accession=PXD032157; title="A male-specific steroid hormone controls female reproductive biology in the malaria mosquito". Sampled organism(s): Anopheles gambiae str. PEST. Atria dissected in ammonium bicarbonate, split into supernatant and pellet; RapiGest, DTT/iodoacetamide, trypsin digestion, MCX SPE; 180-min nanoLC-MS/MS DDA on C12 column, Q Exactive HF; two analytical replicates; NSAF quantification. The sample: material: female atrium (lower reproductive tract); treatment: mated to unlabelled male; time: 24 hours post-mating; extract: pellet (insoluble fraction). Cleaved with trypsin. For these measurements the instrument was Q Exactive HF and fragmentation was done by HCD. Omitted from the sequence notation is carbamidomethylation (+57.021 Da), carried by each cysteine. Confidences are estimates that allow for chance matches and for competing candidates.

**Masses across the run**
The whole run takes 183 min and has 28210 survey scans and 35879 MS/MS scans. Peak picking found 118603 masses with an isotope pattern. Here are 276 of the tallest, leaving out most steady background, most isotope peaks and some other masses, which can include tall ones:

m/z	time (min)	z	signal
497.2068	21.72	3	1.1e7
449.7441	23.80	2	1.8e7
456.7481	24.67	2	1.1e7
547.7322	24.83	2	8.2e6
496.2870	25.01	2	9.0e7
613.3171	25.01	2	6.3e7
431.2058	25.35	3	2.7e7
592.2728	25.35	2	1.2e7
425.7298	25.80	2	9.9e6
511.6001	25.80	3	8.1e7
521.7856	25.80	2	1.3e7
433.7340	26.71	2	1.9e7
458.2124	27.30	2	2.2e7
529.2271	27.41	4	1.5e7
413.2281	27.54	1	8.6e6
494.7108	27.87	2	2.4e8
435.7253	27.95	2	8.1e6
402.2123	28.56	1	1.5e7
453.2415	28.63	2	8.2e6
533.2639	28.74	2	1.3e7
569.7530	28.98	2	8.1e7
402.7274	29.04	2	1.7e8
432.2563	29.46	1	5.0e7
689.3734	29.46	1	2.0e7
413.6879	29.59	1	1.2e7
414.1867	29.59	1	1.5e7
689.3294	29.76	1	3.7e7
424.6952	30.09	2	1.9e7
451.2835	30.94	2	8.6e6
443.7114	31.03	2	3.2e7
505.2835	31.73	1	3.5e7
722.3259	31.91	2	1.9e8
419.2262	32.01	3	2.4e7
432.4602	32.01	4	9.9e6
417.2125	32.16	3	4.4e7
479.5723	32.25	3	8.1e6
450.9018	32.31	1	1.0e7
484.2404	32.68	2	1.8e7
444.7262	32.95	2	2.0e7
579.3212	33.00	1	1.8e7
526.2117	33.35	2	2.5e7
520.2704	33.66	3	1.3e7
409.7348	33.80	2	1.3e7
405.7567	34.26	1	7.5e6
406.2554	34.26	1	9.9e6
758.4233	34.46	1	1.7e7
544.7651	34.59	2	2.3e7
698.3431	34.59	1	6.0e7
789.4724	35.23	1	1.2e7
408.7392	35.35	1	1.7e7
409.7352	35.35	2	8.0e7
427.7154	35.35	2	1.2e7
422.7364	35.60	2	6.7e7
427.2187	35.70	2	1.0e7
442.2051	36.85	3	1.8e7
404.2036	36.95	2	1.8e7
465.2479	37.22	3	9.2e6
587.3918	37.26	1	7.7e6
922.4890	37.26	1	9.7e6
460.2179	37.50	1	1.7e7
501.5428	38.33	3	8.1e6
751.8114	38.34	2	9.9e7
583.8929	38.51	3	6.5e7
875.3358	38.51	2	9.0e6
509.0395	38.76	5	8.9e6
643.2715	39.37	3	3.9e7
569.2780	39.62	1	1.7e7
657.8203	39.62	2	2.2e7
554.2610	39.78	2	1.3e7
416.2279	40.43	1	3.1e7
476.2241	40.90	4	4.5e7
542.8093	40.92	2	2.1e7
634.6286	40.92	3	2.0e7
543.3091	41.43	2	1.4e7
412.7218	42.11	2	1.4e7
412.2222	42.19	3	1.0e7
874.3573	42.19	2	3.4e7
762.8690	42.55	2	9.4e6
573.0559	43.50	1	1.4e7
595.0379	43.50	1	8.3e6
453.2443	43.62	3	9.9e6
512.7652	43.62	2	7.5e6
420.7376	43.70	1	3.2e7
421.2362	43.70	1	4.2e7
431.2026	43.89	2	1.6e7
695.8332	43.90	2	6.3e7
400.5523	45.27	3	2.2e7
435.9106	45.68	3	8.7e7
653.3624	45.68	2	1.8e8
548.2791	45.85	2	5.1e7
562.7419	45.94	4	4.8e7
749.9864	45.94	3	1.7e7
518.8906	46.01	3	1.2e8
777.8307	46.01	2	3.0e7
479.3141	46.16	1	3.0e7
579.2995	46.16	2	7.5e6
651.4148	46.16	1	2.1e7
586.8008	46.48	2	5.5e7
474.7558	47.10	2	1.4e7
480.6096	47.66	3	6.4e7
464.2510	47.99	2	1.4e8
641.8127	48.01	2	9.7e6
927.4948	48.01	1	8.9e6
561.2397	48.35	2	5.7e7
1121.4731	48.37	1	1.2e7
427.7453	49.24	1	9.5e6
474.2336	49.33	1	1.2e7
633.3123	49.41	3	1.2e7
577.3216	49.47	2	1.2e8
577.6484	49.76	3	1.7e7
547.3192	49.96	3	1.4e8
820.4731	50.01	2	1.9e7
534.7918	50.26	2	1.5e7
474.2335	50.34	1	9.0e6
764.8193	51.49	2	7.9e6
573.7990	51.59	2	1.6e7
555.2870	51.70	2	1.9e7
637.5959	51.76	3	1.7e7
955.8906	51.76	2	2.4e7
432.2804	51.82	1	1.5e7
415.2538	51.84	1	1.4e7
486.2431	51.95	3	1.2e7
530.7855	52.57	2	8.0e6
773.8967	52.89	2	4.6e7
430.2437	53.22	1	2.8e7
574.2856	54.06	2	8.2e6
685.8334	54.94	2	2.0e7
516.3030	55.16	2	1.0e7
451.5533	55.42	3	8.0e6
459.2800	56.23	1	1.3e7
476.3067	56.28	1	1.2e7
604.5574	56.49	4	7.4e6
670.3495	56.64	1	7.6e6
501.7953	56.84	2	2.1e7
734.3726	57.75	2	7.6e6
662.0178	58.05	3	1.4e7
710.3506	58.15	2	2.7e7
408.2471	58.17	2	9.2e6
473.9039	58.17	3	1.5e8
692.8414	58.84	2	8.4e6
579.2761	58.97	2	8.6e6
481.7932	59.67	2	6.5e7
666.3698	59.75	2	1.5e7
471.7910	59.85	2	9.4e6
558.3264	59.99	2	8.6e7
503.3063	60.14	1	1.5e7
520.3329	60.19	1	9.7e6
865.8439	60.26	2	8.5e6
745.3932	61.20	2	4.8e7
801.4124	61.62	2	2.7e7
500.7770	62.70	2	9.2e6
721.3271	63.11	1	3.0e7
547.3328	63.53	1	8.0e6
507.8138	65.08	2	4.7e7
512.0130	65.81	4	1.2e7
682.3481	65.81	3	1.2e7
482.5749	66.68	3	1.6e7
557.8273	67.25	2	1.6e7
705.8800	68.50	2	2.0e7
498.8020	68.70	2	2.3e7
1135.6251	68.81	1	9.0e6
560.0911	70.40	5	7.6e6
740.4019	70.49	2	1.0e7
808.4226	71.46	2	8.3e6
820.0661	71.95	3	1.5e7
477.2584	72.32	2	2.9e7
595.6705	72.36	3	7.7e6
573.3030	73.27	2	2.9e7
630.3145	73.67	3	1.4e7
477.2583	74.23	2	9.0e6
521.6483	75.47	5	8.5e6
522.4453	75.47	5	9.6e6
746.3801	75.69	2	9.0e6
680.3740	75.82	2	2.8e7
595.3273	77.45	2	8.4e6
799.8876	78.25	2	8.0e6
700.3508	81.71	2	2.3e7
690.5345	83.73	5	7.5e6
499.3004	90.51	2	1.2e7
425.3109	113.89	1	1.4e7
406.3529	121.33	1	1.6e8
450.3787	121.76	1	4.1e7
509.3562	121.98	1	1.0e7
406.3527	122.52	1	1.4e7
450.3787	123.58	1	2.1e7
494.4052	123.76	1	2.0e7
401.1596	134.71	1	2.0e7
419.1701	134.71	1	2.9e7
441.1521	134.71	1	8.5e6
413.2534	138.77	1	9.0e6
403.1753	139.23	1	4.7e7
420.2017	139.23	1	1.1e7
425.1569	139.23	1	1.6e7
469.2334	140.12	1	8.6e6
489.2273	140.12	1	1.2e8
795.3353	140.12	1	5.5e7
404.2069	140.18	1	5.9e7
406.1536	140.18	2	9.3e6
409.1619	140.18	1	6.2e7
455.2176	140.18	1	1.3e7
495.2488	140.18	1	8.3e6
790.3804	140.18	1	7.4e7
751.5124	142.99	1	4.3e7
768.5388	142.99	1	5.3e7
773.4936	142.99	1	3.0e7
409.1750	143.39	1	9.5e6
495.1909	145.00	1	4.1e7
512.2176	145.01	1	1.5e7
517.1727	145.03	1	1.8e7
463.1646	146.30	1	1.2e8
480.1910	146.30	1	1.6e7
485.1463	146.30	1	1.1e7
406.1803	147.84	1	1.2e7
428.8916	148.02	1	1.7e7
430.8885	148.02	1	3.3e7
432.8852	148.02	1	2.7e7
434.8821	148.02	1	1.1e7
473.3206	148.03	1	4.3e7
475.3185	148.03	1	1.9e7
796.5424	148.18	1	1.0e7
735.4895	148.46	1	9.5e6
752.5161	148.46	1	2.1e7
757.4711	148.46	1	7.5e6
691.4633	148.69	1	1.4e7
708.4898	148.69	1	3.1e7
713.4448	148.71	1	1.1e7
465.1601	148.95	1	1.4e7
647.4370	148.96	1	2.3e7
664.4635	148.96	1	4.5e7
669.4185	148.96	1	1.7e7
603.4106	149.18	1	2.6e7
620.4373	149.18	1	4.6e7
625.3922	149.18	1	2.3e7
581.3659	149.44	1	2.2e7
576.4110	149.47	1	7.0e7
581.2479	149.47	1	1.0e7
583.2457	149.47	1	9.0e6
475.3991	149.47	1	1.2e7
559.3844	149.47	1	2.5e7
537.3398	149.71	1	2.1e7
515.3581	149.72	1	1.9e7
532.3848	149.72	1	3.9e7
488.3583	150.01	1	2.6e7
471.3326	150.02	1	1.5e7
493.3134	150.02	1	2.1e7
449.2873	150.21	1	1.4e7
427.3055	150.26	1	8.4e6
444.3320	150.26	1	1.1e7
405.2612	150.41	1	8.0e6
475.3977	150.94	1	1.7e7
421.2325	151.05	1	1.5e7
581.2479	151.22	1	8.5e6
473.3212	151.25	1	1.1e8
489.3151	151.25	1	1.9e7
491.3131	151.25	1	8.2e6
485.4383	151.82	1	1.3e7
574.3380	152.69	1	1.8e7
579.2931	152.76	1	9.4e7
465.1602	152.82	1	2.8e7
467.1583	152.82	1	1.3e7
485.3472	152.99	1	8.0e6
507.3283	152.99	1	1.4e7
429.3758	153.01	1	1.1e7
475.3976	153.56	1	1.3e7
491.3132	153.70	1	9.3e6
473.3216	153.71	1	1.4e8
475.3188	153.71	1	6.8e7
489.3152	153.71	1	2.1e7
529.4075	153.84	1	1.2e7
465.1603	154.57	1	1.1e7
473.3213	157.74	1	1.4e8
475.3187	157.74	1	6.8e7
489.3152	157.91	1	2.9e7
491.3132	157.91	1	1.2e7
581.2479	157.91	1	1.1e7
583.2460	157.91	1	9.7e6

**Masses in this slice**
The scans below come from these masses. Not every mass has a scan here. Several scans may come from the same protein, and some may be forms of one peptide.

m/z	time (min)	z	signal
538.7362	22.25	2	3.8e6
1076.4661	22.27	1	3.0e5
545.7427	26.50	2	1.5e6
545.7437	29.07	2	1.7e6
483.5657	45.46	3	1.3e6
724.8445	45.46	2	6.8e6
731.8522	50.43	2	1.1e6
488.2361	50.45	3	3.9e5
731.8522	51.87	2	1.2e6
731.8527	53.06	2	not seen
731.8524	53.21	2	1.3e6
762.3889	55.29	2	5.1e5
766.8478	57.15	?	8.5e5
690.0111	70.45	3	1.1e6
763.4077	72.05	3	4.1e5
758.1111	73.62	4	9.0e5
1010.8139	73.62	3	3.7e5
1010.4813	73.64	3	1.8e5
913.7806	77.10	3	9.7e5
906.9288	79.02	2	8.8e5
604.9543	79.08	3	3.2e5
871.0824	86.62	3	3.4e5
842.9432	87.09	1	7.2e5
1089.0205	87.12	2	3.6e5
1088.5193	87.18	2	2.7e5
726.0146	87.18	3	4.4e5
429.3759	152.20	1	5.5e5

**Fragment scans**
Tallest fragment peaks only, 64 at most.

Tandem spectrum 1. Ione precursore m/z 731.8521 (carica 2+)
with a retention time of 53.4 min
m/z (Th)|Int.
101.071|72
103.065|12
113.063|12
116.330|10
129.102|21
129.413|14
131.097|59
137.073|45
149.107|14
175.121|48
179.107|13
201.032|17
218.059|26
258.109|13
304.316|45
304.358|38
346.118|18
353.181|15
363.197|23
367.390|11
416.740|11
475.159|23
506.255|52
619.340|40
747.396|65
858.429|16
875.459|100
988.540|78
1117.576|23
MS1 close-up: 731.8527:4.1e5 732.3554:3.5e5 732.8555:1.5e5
Peaks accounted for: 175.121 is y1 +R | 363.197 is y3 +TS | 506.255 is y4 +E[+14.0157] | 619.340 is y5 +L | 747.396 is y6 +Q | 875.459 is y7 +Q | 988.540 is y8 +L | 1117.576 is y9 +E | 218.059 is b2 +GC | 346.118 is b3 +Q | 475.159 is b4 +E | 858.429 is y7-NH3 | 258.109 is int QE | 101.071 is immonium Q
Candidates:
1. GCQELQQLE[+14.0157]TSR [probable]
Protein: Cytosol aminopeptidase (1281173, Q7PYI2)

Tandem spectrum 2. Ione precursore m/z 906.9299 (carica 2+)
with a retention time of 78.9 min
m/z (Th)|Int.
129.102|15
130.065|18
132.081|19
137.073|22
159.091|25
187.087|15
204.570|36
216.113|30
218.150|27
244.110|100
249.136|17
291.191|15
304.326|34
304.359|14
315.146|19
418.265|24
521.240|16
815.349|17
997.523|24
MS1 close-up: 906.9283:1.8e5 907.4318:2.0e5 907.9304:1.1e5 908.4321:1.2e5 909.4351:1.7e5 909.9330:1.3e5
Peaks accounted for: 218.150 is y2 +AK | 418.265 is y4 +TV | 997.523 is y9 | 244.110 is b2 +GW | 315.146 is b3 +A | 129.102 is y1-H2O | 216.113 is a2 | 159.091 is immonium W
Candidates:
1. GWAENEEMTSFLTVAK [probable]
Protein: Cytosol aminopeptidase (1281173, Q7PYI2)

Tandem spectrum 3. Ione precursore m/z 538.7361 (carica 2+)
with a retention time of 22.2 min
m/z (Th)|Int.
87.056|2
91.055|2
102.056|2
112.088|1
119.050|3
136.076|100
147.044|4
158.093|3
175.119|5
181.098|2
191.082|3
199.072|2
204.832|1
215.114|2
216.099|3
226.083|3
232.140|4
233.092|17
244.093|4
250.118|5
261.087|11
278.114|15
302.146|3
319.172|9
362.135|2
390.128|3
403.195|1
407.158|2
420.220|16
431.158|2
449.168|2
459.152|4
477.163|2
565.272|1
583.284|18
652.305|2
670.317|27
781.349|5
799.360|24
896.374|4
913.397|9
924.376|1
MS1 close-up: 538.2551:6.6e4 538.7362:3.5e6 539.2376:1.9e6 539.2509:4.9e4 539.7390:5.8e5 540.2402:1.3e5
Peaks accounted for: 175.119 is y1 +R | 232.140 is y2 +G | 319.172 is y3 +S | 420.220 is y4 +T | 583.284 is y5 +Y | 670.317 is y6 +S | 799.360 is y7 +E | 913.397 is y8 +N | 278.114 is b2 +YN | 407.158 is b3 +E | 158.093 is y1-NH3 | 215.114 is y2-NH3 | 302.146 is y3-NH3 | 403.195 is y4-NH3 | 565.272 is y5-H2O | 652.305 is y6-H2O | 781.349 is y7-H2O | 896.374 is y8-NH3 | 261.087 is b2-NH3 | 390.128 is b3-NH3 | 477.163 is b4-NH3 | 250.118 is a2 | 216.099 is int NE-CO | 226.083 is int NE-H2O | 244.093 is int NE | 87.056 is immonium N | 102.056 is immonium E | 112.088 is immonium R-NH3 | 136.076 is immonium Y
Candidates:
1. YNESYTSGR [confident]
Protein: Cytosol aminopeptidase (1281173, Q7PYI2)

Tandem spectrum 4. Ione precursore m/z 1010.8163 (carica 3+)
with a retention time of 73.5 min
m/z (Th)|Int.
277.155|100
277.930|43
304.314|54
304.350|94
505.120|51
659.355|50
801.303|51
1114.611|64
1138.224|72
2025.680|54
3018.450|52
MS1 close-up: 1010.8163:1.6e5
Peaks accounted for: 659.355 is y5 | 1114.611 is y9 | 277.155 is b2 +IY
Candidates:
1. IYVEDFGHAESAAEGAHMGLWVNQELR selected as M+1 [possible]
Protein: Cytosol aminopeptidase (1281173, Q7PYI2), if the peptide is right

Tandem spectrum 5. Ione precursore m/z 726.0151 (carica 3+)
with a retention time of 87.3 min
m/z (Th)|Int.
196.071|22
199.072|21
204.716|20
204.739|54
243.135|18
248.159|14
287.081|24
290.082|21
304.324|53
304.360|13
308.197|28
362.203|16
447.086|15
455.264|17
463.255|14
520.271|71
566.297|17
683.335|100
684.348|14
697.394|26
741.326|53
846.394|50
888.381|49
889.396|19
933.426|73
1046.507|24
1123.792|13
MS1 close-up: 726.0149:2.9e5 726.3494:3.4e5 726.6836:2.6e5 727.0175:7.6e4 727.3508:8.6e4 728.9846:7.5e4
Peaks accounted for: 248.159 is y2 +TK | 362.203 is y3 +N | 463.255 is y4 +T | 520.271 is y5 +G | 683.335 is y6 +Y | 846.394 is y7 +Y | 933.426 is y8 +S | 1046.507 is y9 +L | 741.326 is b7 | 888.381 is b8 +F | 287.081 is b3-H2O | 243.135 is int LE | 290.082 is int CE | 308.197 is int PPI | 455.264 is int PPIF | 697.394 is int PPIFLE
Candidates:
1. GSCEPPIFLELSYYGTNTK [confident]
Protein: Cytosol aminopeptidase (1281173, Q7PYI2)

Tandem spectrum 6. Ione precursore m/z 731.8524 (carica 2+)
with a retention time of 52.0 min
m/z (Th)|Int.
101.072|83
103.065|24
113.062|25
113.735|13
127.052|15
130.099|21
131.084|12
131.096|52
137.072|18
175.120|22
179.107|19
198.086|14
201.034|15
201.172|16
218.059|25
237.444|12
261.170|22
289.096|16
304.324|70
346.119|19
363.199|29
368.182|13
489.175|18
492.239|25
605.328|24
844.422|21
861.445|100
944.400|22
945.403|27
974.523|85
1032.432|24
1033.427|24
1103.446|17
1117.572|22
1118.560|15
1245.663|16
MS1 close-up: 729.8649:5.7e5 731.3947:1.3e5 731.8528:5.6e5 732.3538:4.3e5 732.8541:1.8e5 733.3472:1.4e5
Same precursor as scan 1. A modification may sit on another residue here, which would move the fragments between the two sites. The peaks in common include scan 1's b2, b3, y1, y3 and y9.
Peaks accounted for: 175.120 is y1 +R | 363.199 is y3 +TS | 492.239 is y4 +E | 605.328 is y5 +L | 861.445 is y7 +QQ | 974.523 is y8 +L | 1117.572 is y9 +E[+14.0157] | 1245.663 is y10 +Q | 218.059 is b2 +GC | 346.119 is b3 +Q | 489.175 is b4 +E[+14.0157] | 844.422 is y7-NH3 | 289.096 is int CQ | 101.072 is immonium Q
Candidates:
1. GCQE[+14.0157]LQQLETSR [probable]
Protein: Cytosol aminopeptidase (1281173, Q7PYI2)

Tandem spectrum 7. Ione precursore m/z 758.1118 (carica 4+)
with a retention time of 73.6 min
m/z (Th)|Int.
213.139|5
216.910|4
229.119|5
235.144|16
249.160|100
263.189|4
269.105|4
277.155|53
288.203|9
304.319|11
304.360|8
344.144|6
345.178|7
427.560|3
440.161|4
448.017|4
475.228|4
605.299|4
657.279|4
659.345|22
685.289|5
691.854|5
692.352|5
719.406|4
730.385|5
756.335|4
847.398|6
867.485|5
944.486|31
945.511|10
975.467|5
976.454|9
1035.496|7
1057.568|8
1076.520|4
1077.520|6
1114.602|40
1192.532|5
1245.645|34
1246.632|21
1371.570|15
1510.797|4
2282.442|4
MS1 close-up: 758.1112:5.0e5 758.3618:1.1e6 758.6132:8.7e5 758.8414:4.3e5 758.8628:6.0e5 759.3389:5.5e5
Peaks accounted for: 288.203 is y2 +LR | 659.345 is y5 +NQE | 944.486 is y7 +WV | 1114.602 is y9 +GL | 1245.645 is y10 +M | 691.854 is y11²⁺ +H | 277.155 is b2 +IY | 249.160 is a2 | 229.119 is int VE | 269.105 is int HM | 344.144 is int VED | 692.352 is y11²⁺ iso1
Candidates:
1. IYVEDFGHAESAAEGAHMGLWVNQELR [probable]
Protein: Cytosol aminopeptidase (1281173, Q7PYI2)

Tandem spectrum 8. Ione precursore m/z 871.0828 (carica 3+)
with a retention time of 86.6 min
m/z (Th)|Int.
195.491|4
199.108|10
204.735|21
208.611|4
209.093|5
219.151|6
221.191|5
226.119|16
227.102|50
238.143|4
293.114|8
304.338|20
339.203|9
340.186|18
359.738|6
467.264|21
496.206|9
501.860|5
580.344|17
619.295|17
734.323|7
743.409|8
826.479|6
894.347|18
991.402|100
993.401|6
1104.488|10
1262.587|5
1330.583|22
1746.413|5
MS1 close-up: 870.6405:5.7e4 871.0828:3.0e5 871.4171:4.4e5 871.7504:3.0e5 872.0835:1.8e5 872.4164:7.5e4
Peaks accounted for: 619.295 is y5 | 734.323 is y6 +D | 894.347 is y7 +C | 991.402 is y8 +P | 496.206 is y8²⁺ | 1104.488 is y9 +L | 1330.583 is y11 +PE | 826.479 is b7 | 219.151 is a2 | 199.108 is int EP-CO | 209.093 is int EP-H2O | 226.119 is int PQ | 227.102 is int EP | 293.114 is int YE | 339.203 is int PQL | 340.186 is int PEL | 467.264 is int PQLQ | 580.344 is int PQLQL | 743.409 is int PQLQLY
Candidates:
1. FVPQLQLYYEPELPCDSNGWR [probable]
Protein: Cytosol aminopeptidase (1281173, Q7PYI2)

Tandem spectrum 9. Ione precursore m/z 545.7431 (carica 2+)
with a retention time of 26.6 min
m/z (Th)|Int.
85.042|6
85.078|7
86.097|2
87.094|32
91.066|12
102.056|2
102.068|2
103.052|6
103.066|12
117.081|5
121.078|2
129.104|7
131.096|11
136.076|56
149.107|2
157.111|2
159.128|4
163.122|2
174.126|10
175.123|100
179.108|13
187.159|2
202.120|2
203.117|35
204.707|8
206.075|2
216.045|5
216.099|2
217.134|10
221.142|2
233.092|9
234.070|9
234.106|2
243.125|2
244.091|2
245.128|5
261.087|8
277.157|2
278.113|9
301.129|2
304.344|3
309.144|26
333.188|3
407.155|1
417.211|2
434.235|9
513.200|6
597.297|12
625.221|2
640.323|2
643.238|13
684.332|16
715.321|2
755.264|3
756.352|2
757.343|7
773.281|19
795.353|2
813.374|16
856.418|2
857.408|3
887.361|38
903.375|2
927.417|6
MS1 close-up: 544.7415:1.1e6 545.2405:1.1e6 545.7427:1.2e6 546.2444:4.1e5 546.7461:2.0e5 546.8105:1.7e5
Relative to scan 3, this peptide measures about 14.01 Da heavier. Recurring here: scan 3's b2 and b3. Shifted by that mass: that scan's y3 to 333.188, y4 to 434.235, y5 to 597.297, y6 to 684.332, y7 to 813.374.
Peaks accounted for: 333.188 is y3 +SGR[+14.0157] | 434.235 is y4 +T | 597.297 is y5 +Y | 684.332 is y6 +S | 813.374 is y7 +E | 927.417 is y8 +N | 278.113 is b2 +YN | 407.155 is b3 +E | 417.211 is y4-NH3 | 795.353 is y7-H2O | 261.087 is b2-NH3 | 102.056 is immonium E | 136.076 is immonium Y
Candidates:
1. YNESYTSGR[+14.0157] [probable]
Protein: Cytosol aminopeptidase (1281173, Q7PYI2)

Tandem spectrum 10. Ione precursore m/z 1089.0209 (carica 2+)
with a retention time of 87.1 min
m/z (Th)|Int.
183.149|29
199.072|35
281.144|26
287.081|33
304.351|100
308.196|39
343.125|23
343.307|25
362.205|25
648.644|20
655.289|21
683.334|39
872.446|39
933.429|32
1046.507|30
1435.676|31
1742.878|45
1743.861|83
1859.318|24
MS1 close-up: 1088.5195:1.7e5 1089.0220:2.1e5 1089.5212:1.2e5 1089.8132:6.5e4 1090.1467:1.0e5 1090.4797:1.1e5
Peaks accounted for: 362.205 is y3 +NTK | 683.334 is y6 +YGT | 933.429 is y8 +SY | 1046.507 is y9 +L | 1742.878 is y15 | 287.081 is b3-H2O | 308.196 is int PPI
Candidates:
1. GSCEPPIFLELSYYGTNTK selected as M+1 [probable]
Protein: Cytosol aminopeptidase (1281173, Q7PYI2)

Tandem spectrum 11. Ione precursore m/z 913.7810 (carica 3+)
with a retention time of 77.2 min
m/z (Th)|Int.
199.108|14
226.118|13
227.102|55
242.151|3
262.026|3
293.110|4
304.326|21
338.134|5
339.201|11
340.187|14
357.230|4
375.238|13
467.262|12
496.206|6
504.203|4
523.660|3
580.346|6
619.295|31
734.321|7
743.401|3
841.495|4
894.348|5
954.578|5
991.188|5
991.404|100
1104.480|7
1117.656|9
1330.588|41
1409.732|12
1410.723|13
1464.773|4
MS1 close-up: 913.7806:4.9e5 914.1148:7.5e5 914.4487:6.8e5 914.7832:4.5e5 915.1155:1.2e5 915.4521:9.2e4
Compared with scan 8, the neutral mass is about 128.09 Da heavier. Shared peaks include that scan's y5, y6, y7, y8, y8²⁺, y9 and y11. Shifted by that mass: that scan's b7 to 954.578 (b8 here).
Peaks accounted for: 619.295 is y5 | 734.321 is y6 +D | 894.348 is y7 +C | 991.404 is y8 +P | 496.206 is y8²⁺ | 1104.480 is y9 +L | 1330.588 is y11 +PE | 375.238 is b3 +KFV | 841.495 is b7 | 954.578 is b8 +L | 1117.656 is b9 +Y | 1409.732 is b11 +YE | 357.230 is b3-H2O | 199.108 is int EP-CO | 226.118 is int PQ | 227.102 is int EP | 242.151 is int QL | 339.201 is int PQL | 340.187 is int PEL | 467.262 is int PQLQ | 580.346 is int PQLQL
Candidates:
1. KFVPQLQLYYEPELPCDSNGWR [probable]
Protein: Cytosol aminopeptidase (1281173, Q7PYI2)

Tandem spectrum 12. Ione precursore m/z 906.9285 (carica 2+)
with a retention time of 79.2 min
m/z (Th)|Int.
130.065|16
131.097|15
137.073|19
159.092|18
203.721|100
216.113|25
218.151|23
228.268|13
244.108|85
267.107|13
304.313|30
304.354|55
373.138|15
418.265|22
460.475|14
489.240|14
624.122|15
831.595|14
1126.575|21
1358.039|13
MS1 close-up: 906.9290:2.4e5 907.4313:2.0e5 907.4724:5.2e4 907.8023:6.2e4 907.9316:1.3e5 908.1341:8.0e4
Same precursor as scan 2 and at about the same time. Recurring here: that scan's b2, y2 and y4.
Peaks accounted for: 218.151 is y2 +AK | 418.265 is y4 +TV | 1126.575 is y10 | 244.108 is b2 +GW | 216.113 is a2 | 373.138 is int ENE | 159.092 is immonium W
Candidates:
1. GWAENEEMTSFLTVAK [probable]
Protein: Cytosol aminopeptidase (1281173, Q7PYI2)

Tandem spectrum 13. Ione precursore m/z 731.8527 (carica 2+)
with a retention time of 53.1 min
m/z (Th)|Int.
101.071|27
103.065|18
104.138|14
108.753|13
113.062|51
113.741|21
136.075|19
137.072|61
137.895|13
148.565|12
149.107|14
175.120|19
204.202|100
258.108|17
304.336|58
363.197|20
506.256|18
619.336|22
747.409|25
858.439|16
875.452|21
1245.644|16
The same precursor as scan 6. A modification may sit on another residue here, which would move the fragments between the two sites. Shared peaks include that scan's y1, y3 and y10.
Peaks accounted for: 175.120 is y1 +R | 363.197 is y3 +TS | 506.256 is y4 +E[+14.0157] | 619.336 is y5 +L | 747.409 is y6 +Q | 875.452 is y7 +Q | 1245.644 is y10 +QEL | 858.439 is y7-NH3 | 101.071 is immonium Q
Candidates:
1. GCQELQQLE[+14.0157]TSR [probable]
Protein: Cytosol aminopeptidase (1281173, Q7PYI2)

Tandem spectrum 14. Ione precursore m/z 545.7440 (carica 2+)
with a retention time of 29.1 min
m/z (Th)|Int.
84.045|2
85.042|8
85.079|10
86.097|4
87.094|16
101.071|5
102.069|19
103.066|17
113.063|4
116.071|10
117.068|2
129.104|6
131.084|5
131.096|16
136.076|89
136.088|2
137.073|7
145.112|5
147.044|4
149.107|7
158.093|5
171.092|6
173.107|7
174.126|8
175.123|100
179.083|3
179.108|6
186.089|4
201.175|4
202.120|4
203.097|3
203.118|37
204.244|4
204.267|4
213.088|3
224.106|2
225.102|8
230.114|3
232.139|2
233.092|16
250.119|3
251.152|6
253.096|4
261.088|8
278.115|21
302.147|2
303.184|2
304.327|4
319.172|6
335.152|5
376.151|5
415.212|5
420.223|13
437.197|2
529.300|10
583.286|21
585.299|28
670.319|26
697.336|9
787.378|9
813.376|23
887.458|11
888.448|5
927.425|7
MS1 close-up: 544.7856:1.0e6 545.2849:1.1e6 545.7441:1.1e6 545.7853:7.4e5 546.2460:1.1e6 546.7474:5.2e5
The same precursor as scan 9, but 3 min later. A modification may sit on another residue here, which would move the fragments between the two sites. Recurring here: that scan's b2, y7 and y8.
Peaks accounted for: 232.139 is y2 +GR | 319.172 is y3 +S | 420.223 is y4 +T | 583.286 is y5 +Y | 670.319 is y6 +S | 813.376 is y7 +E[+14.0157] | 927.425 is y8 +N | 278.115 is b2 +YN | 158.093 is y1-NH3 | 302.147 is y3-NH3 | 261.088 is b2-NH3 | 250.119 is a2 | 136.076 is immonium Y
Candidates:
1. YNE[+14.0157]SYTSGR [probable]
Protein: Cytosol aminopeptidase (1281173, Q7PYI2)

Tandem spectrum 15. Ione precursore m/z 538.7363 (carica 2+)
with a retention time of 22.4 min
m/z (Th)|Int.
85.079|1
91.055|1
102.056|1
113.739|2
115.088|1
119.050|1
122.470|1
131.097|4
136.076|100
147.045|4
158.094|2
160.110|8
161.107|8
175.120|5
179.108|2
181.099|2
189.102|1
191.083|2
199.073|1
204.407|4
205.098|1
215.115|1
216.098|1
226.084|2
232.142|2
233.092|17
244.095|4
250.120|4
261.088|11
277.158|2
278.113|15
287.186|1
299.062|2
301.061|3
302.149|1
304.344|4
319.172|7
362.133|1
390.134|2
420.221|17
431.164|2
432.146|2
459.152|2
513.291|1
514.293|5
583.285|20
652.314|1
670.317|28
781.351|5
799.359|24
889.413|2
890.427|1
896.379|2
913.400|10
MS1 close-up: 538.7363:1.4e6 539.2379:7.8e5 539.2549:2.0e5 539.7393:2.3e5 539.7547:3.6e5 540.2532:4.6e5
The same precursor as scan 3 and at about the same time. Shared peaks include scan 3's y1, y2, y3, y4, y5, y6, y7 and y8.
Peaks accounted for: 175.120 is y1 +R | 232.142 is y2 +G | 319.172 is y3 +S | 420.221 is y4 +T | 583.285 is y5 +Y | 670.317 is y6 +S | 799.359 is y7 +E | 913.400 is y8 +N | 278.113 is b2 +YN | 158.094 is y1-NH3 | 215.115 is y2-NH3 | 302.149 is y3-NH3 | 781.351 is y7-H2O | 896.379 is y8-NH3 | 261.088 is b2-NH3 | 390.134 is b3-NH3 | 250.120 is a2 | 216.098 is int NE-CO | 226.084 is int NE-H2O | 244.095 is int NE | 102.056 is immonium E | 136.076 is immonium Y
Candidates:
1. YNESYTSGR [confident]
Protein: Cytosol aminopeptidase (1281173, Q7PYI2)

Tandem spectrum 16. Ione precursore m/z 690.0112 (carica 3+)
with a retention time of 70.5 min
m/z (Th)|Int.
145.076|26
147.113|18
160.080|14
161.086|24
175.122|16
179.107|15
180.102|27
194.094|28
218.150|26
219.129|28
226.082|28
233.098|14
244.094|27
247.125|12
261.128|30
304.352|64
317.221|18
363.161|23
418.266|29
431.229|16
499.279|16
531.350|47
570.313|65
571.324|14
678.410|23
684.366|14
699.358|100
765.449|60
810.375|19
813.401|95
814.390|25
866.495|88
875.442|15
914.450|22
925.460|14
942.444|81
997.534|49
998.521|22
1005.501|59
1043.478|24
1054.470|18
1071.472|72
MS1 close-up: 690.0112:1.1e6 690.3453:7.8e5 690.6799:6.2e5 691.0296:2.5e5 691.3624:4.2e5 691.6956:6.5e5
Against scan 2, the neutral mass is about 255.17 Da heavier. Shared peaks include scan 2's y2, y4 and y9. Shifted by that mass: scan 2's b2 to 499.279 (b4 here), b3 to 570.313 (b5 here).
Peaks accounted for: 147.113 is y1 +K | 218.150 is y2 +A | 317.221 is y3 +V | 418.266 is y4 +T | 531.350 is y5 +L | 678.410 is y6 +F | 765.449 is y7 +S | 866.495 is y8 +T | 997.534 is y9 +M | 499.279 is b4 | 570.313 is b5 +A | 699.358 is b6 +E | 813.401 is b7 +N | 942.444 is b8 +E | 1071.472 is b9 +E | 1054.470 is b9-NH3 | 914.450 is a8 | 226.082 is int EN-H2O | 244.094 is int EN
Candidates:
1. VRGWAENEEMTSFLTVAK [confident]
Protein: Cytosol aminopeptidase (1281173, Q7PYI2)

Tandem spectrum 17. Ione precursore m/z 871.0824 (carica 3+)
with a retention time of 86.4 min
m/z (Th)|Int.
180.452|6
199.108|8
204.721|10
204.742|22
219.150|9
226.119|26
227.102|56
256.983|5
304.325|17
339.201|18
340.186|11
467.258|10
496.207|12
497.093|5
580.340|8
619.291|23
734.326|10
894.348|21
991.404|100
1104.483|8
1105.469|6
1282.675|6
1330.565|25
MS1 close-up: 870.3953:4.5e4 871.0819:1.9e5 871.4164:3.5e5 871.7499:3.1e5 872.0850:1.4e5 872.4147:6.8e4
The same precursor as scan 8 and at about the same time. Recurring here: scan 8's y5, y6, y7, y8, y8²⁺, y9 and y11.
Peaks accounted for: 619.291 is y5 | 734.326 is y6 +D | 894.348 is y7 +C | 991.404 is y8 +P | 496.207 is y8²⁺ | 1104.483 is y9 +L | 1330.565 is y11 +PE | 219.150 is a2 | 199.108 is int EP-CO | 226.119 is int PQ | 227.102 is int EP | 339.201 is int PQL | 340.186 is int PEL | 467.258 is int PQLQ | 580.340 is int PQLQL
Candidates:
1. FVPQLQLYYEPELPCDSNGWR [probable]
Protein: Cytosol aminopeptidase (1281173, Q7PYI2)

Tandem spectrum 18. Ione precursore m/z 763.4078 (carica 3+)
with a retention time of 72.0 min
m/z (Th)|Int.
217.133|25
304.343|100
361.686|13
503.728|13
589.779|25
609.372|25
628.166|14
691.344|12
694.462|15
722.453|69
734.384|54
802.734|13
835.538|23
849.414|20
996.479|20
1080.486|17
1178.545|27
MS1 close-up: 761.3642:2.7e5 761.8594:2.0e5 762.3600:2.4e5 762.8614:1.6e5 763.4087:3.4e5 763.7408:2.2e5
Peaks accounted for: 734.384 is y7 | 849.414 is y8 +D | 996.479 is y9 +F | 609.372 is b5 | 722.453 is b6 +L | 835.538 is b7 +I | 694.462 is a6
Candidates:
1. E[+14.0157]RPIVLIGQGNTFDSGGLCLK [unlikely]
2. ER[+14.0157]PIVLIGQGNTFDSGGLCLK [unlikely]
Same sequence; the site is what is uncertain.
Protein: Cytosol aminopeptidase (1281173, Q7PYI2), if the peptide is right

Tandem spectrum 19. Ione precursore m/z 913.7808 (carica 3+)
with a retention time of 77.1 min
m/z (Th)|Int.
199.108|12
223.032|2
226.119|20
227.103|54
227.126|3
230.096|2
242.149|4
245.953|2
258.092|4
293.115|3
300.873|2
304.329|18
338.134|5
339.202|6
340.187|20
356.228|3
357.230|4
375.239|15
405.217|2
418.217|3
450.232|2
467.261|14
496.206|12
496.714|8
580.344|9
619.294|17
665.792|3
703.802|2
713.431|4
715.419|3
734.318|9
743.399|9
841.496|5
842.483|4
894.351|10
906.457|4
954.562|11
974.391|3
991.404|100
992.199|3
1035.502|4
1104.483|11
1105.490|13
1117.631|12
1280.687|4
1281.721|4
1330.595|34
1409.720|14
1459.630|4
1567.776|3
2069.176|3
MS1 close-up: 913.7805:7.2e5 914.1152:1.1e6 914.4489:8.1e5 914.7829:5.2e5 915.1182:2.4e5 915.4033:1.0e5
Same precursor as scan 11 and at about the same time. Shared peaks include scan 11's b11, y5, y6, y7, y8, y8²⁺, y9 and y11.
Peaks accounted for: 418.217 is y3 +GWR | 619.294 is y5 +SN | 734.318 is y6 +D | 894.351 is y7 +C | 991.404 is y8 +P | 496.206 is y8²⁺ | 1104.483 is y9 +L | 1330.595 is y11 +PE | 665.792 is y11²⁺ | 1459.630 is y12 +E | 375.239 is b3 +KFV | 713.431 is b6 +PQL | 841.496 is b7 +Q | 954.562 is b8 +L | 1117.631 is b9 +Y | 1280.687 is b10 +Y | 1409.720 is b11 +E | 974.391 is y8-NH3 | 357.230 is b3-H2O | 199.108 is int EP-CO | 226.119 is int PQ | 227.103 is int EP | 230.096 is int PC-CO | 242.149 is int QL | 258.092 is int PC | 339.202 is int PQL | 340.187 is int PEL | 467.261 is int PQLQ | 580.344 is int PQLQL | 1105.490 is y9 iso1
Candidates:
1. KFVPQLQLYYEPELPCDSNGWR [confident]
Protein: Cytosol aminopeptidase (1281173, Q7PYI2)

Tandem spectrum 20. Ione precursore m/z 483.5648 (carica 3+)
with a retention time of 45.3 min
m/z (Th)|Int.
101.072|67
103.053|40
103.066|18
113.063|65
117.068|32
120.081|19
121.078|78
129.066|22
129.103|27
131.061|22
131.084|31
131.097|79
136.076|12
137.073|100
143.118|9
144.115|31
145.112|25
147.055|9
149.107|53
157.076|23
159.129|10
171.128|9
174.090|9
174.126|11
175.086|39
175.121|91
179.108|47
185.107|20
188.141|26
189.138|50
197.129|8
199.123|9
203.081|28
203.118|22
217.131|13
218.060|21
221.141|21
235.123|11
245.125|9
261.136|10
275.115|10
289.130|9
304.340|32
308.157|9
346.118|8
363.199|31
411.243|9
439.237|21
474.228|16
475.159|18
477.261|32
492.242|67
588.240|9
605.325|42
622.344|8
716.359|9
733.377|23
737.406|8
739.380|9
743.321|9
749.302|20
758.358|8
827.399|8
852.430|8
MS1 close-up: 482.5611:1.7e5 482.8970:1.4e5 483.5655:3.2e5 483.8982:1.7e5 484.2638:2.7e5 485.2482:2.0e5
Relative to scan 1, the neutral mass is about 14.02 Da lighter. Shared peaks include that scan's b2, b3, b4, y1 and y3. Moved by the same mass: that scan's y4 to 492.242, y5 to 605.325, y6 to 733.377.
Peaks accounted for: 175.121 is y1 +R | 363.199 is y3 +TS | 492.242 is y4 +E | 605.325 is y5 +L | 733.377 is y6 +Q | 218.060 is b2 +GC | 346.118 is b3 +Q | 475.159 is b4 +E | 588.240 is b5 +L | 245.125 is y2-NH3 | 474.228 is y4-H2O | 716.359 is y6-NH3 | 101.072 is immonium Q
Candidates:
1. GCQELQQLETSR [confident]
Protein: Cytosol aminopeptidase (1281173, Q7PYI2)

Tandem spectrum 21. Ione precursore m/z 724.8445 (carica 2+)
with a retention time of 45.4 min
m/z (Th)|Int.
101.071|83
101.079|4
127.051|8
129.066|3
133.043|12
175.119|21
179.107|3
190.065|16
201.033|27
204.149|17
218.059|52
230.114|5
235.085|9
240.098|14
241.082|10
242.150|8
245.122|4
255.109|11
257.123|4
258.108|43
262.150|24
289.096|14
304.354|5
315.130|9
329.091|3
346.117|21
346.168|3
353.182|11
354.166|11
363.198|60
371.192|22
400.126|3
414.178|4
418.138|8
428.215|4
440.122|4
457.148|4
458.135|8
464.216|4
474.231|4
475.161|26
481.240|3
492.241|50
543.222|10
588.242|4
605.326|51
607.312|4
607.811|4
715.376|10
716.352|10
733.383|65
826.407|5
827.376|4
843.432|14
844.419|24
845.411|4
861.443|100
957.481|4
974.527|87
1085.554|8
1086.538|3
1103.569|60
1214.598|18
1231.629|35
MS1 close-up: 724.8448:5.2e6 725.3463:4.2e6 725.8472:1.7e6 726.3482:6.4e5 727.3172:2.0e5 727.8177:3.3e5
Same neutral mass as scan 20, at another charge and at about the same time. Shared peaks include that scan's b3, b4, b5, y1, y3, y4, y5 and y6.
Peaks accounted for: 175.119 is y1 +R | 262.150 is y2 +S | 363.198 is y3 +T | 492.241 is y4 +E | 605.326 is y5 +L | 733.383 is y6 +Q | 861.443 is y7 +Q | 974.527 is y8 +L | 1103.569 is y9 +E | 1231.629 is y10 +Q | 218.059 is b2 +GC | 346.117 is b3 +Q | 475.161 is b4 +E | 588.242 is b5 +L | 245.122 is y2-NH3 | 346.168 is y3-NH3 | 474.231 is y4-H2O | 715.376 is y6-H2O | 716.352 is y6-NH3 | 843.432 is y7-H2O | 844.419 is y7-NH3 | 1085.554 is y9-H2O | 1086.538 is y9-NH3 | 1214.598 is y10-NH3 | 607.312 is y10-H2O²⁺ | 329.091 is b3-NH3 | 457.148 is b4-H2O | 458.135 is b4-NH3 | 190.065 is a2 | 230.114 is int QE-CO | 240.098 is int QE-H2O | 242.150 is int LQ | 257.123 is int QQ | 258.108 is int QE | 289.096 is int CQ | 353.182 is int QEL-H2O | 371.192 is int QEL | 400.126 is int CQE-H2O | 418.138 is int CQE | 101.071 is immonium Q | 133.043 is immonium C(cam) | 607.811 is y10-H2O²⁺ iso1
Candidates:
1. GCQELQQLETSR [confident]
Protein: Cytosol aminopeptidase (1281173, Q7PYI2)

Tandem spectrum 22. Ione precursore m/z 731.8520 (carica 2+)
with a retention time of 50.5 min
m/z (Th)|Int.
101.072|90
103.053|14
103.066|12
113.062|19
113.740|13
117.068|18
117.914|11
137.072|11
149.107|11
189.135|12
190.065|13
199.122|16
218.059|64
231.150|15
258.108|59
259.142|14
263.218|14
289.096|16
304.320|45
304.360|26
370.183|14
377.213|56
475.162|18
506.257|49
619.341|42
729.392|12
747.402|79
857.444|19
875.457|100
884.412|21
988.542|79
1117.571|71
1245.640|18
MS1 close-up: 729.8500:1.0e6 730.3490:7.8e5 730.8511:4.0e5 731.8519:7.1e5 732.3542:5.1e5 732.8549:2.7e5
The same precursor as scan 1, but 3 min earlier. A modification may sit on another residue here, which would move the fragments between the two sites. Recurring here: scan 1's b2, b4, y4, y5, y6, y7, y8 and y9.
Peaks accounted for: 189.135 is y1 +R[+14.0157] | 377.213 is y3 +TS | 506.257 is y4 +E | 619.341 is y5 +L | 747.402 is y6 +Q | 875.457 is y7 +Q | 988.542 is y8 +L | 1117.571 is y9 +E | 1245.640 is y10 +Q | 218.059 is b2 +GC | 475.162 is b4 +QE | 259.142 is y2-NH3 | 729.392 is y6-H2O | 857.444 is y7-H2O | 190.065 is a2 | 258.108 is int QE | 289.096 is int CQ | 101.072 is immonium Q
Candidates:
1. GCQELQQLETSR[+14.0157] [probable]
Protein: Cytosol aminopeptidase (1281173, Q7PYI2)

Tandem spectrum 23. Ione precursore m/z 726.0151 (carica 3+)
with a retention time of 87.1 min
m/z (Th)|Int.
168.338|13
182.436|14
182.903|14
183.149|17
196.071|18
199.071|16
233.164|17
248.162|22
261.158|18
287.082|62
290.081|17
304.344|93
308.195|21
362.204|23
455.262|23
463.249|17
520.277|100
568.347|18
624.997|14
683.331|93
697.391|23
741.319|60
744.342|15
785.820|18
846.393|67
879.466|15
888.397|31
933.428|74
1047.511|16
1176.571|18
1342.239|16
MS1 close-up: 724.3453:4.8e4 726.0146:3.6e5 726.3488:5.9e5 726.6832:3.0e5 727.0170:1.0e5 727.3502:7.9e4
The same precursor as scan 5 and at about the same time. Shared peaks include scan 5's b8, y2, y3, y4, y5, y6, y7 and y8.
Peaks accounted for: 248.162 is y2 +TK | 362.204 is y3 +N | 463.249 is y4 +T | 520.277 is y5 +G | 683.331 is y6 +Y | 846.393 is y7 +Y | 933.428 is y8 +S | 741.319 is b7 | 888.397 is b8 +F | 287.082 is b3-H2O | 233.164 is int IF-CO | 261.158 is int IF | 290.081 is int CE | 308.195 is int PPI | 455.262 is int PPIF | 568.347 is int PPIFL | 697.391 is int PPIFLE
Candidates:
1. GSCEPPIFLELSYYGTNTK [confident]
Protein: Cytosol aminopeptidase (1281173, Q7PYI2)

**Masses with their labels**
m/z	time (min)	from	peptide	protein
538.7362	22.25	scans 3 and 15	YNESYTSGR	Cytosol aminopeptidase (Q7PYI2)
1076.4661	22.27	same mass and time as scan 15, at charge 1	YNESYTSGR	Cytosol aminopeptidase (Q7PYI2)
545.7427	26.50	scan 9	YNESYTSGR[+14.0157]	Cytosol aminopeptidase (Q7PYI2)
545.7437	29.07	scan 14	YNE[+14.0157]SYTSGR	Cytosol aminopeptidase (Q7PYI2)
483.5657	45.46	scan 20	GCQELQQLETSR	Cytosol aminopeptidase (Q7PYI2)
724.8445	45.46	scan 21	GCQELQQLETSR	Cytosol aminopeptidase (Q7PYI2)
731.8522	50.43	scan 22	GCQELQQLETSR[+14.0157]	Cytosol aminopeptidase (Q7PYI2)
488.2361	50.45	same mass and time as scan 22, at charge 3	GCQELQQLETSR[+14.0157]	Cytosol aminopeptidase (Q7PYI2)
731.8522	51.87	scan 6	GCQE[+14.0157]LQQLETSR	Cytosol aminopeptidase (Q7PYI2)
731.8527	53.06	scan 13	GCQELQQLE[+14.0157]TSR	Cytosol aminopeptidase (Q7PYI2)
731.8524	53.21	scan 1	GCQELQQLE[+14.0157]TSR	Cytosol aminopeptidase (Q7PYI2)
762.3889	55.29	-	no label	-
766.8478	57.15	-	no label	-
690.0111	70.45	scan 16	VRGWAENEEMTSFLTVAK	Cytosol aminopeptidase (Q7PYI2)
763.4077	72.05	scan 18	E[+14.0157]RPIVLIGQGNTFDSGGLCLK (only a guess)	Cytosol aminopeptidase (Q7PYI2), if the peptide is right
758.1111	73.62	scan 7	IYVEDFGHAESAAEGAHMGLWVNQELR	Cytosol aminopeptidase (Q7PYI2)
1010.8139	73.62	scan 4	IYVEDFGHAESAAEGAHMGLWVNQELR selected as M+1 (uncertain)	Cytosol aminopeptidase (Q7PYI2), if the peptide is right
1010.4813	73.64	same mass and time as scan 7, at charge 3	IYVEDFGHAESAAEGAHMGLWVNQELR	Cytosol aminopeptidase (Q7PYI2)
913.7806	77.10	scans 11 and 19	KFVPQLQLYYEPELPCDSNGWR	Cytosol aminopeptidase (Q7PYI2)
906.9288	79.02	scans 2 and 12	GWAENEEMTSFLTVAK	Cytosol aminopeptidase (Q7PYI2)
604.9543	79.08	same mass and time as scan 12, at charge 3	GWAENEEMTSFLTVAK	Cytosol aminopeptidase (Q7PYI2)
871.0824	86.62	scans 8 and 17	FVPQLQLYYEPELPCDSNGWR	Cytosol aminopeptidase (Q7PYI2)
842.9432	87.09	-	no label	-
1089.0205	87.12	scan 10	GSCEPPIFLELSYYGTNTK selected as M+1	Cytosol aminopeptidase (Q7PYI2)
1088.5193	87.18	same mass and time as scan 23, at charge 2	GSCEPPIFLELSYYGTNTK	Cytosol aminopeptidase (Q7PYI2)
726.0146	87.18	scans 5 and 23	GSCEPPIFLELSYYGTNTK	Cytosol aminopeptidase (Q7PYI2)
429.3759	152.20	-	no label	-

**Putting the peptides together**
- Scans 1, 2, 3, 5, 6, 7, 8, 9, 10, 11, 12, 13, 14, 15, 16, 17, 19, 20, 21, 22 and 23: 8 peptides of Cytosol aminopeptidase (1281173, Q7PYI2). These scans cover residues 68-76, 138-176, 182-203 and 250-286 of its 552 residues. Scans 4 and 18 may belong here too.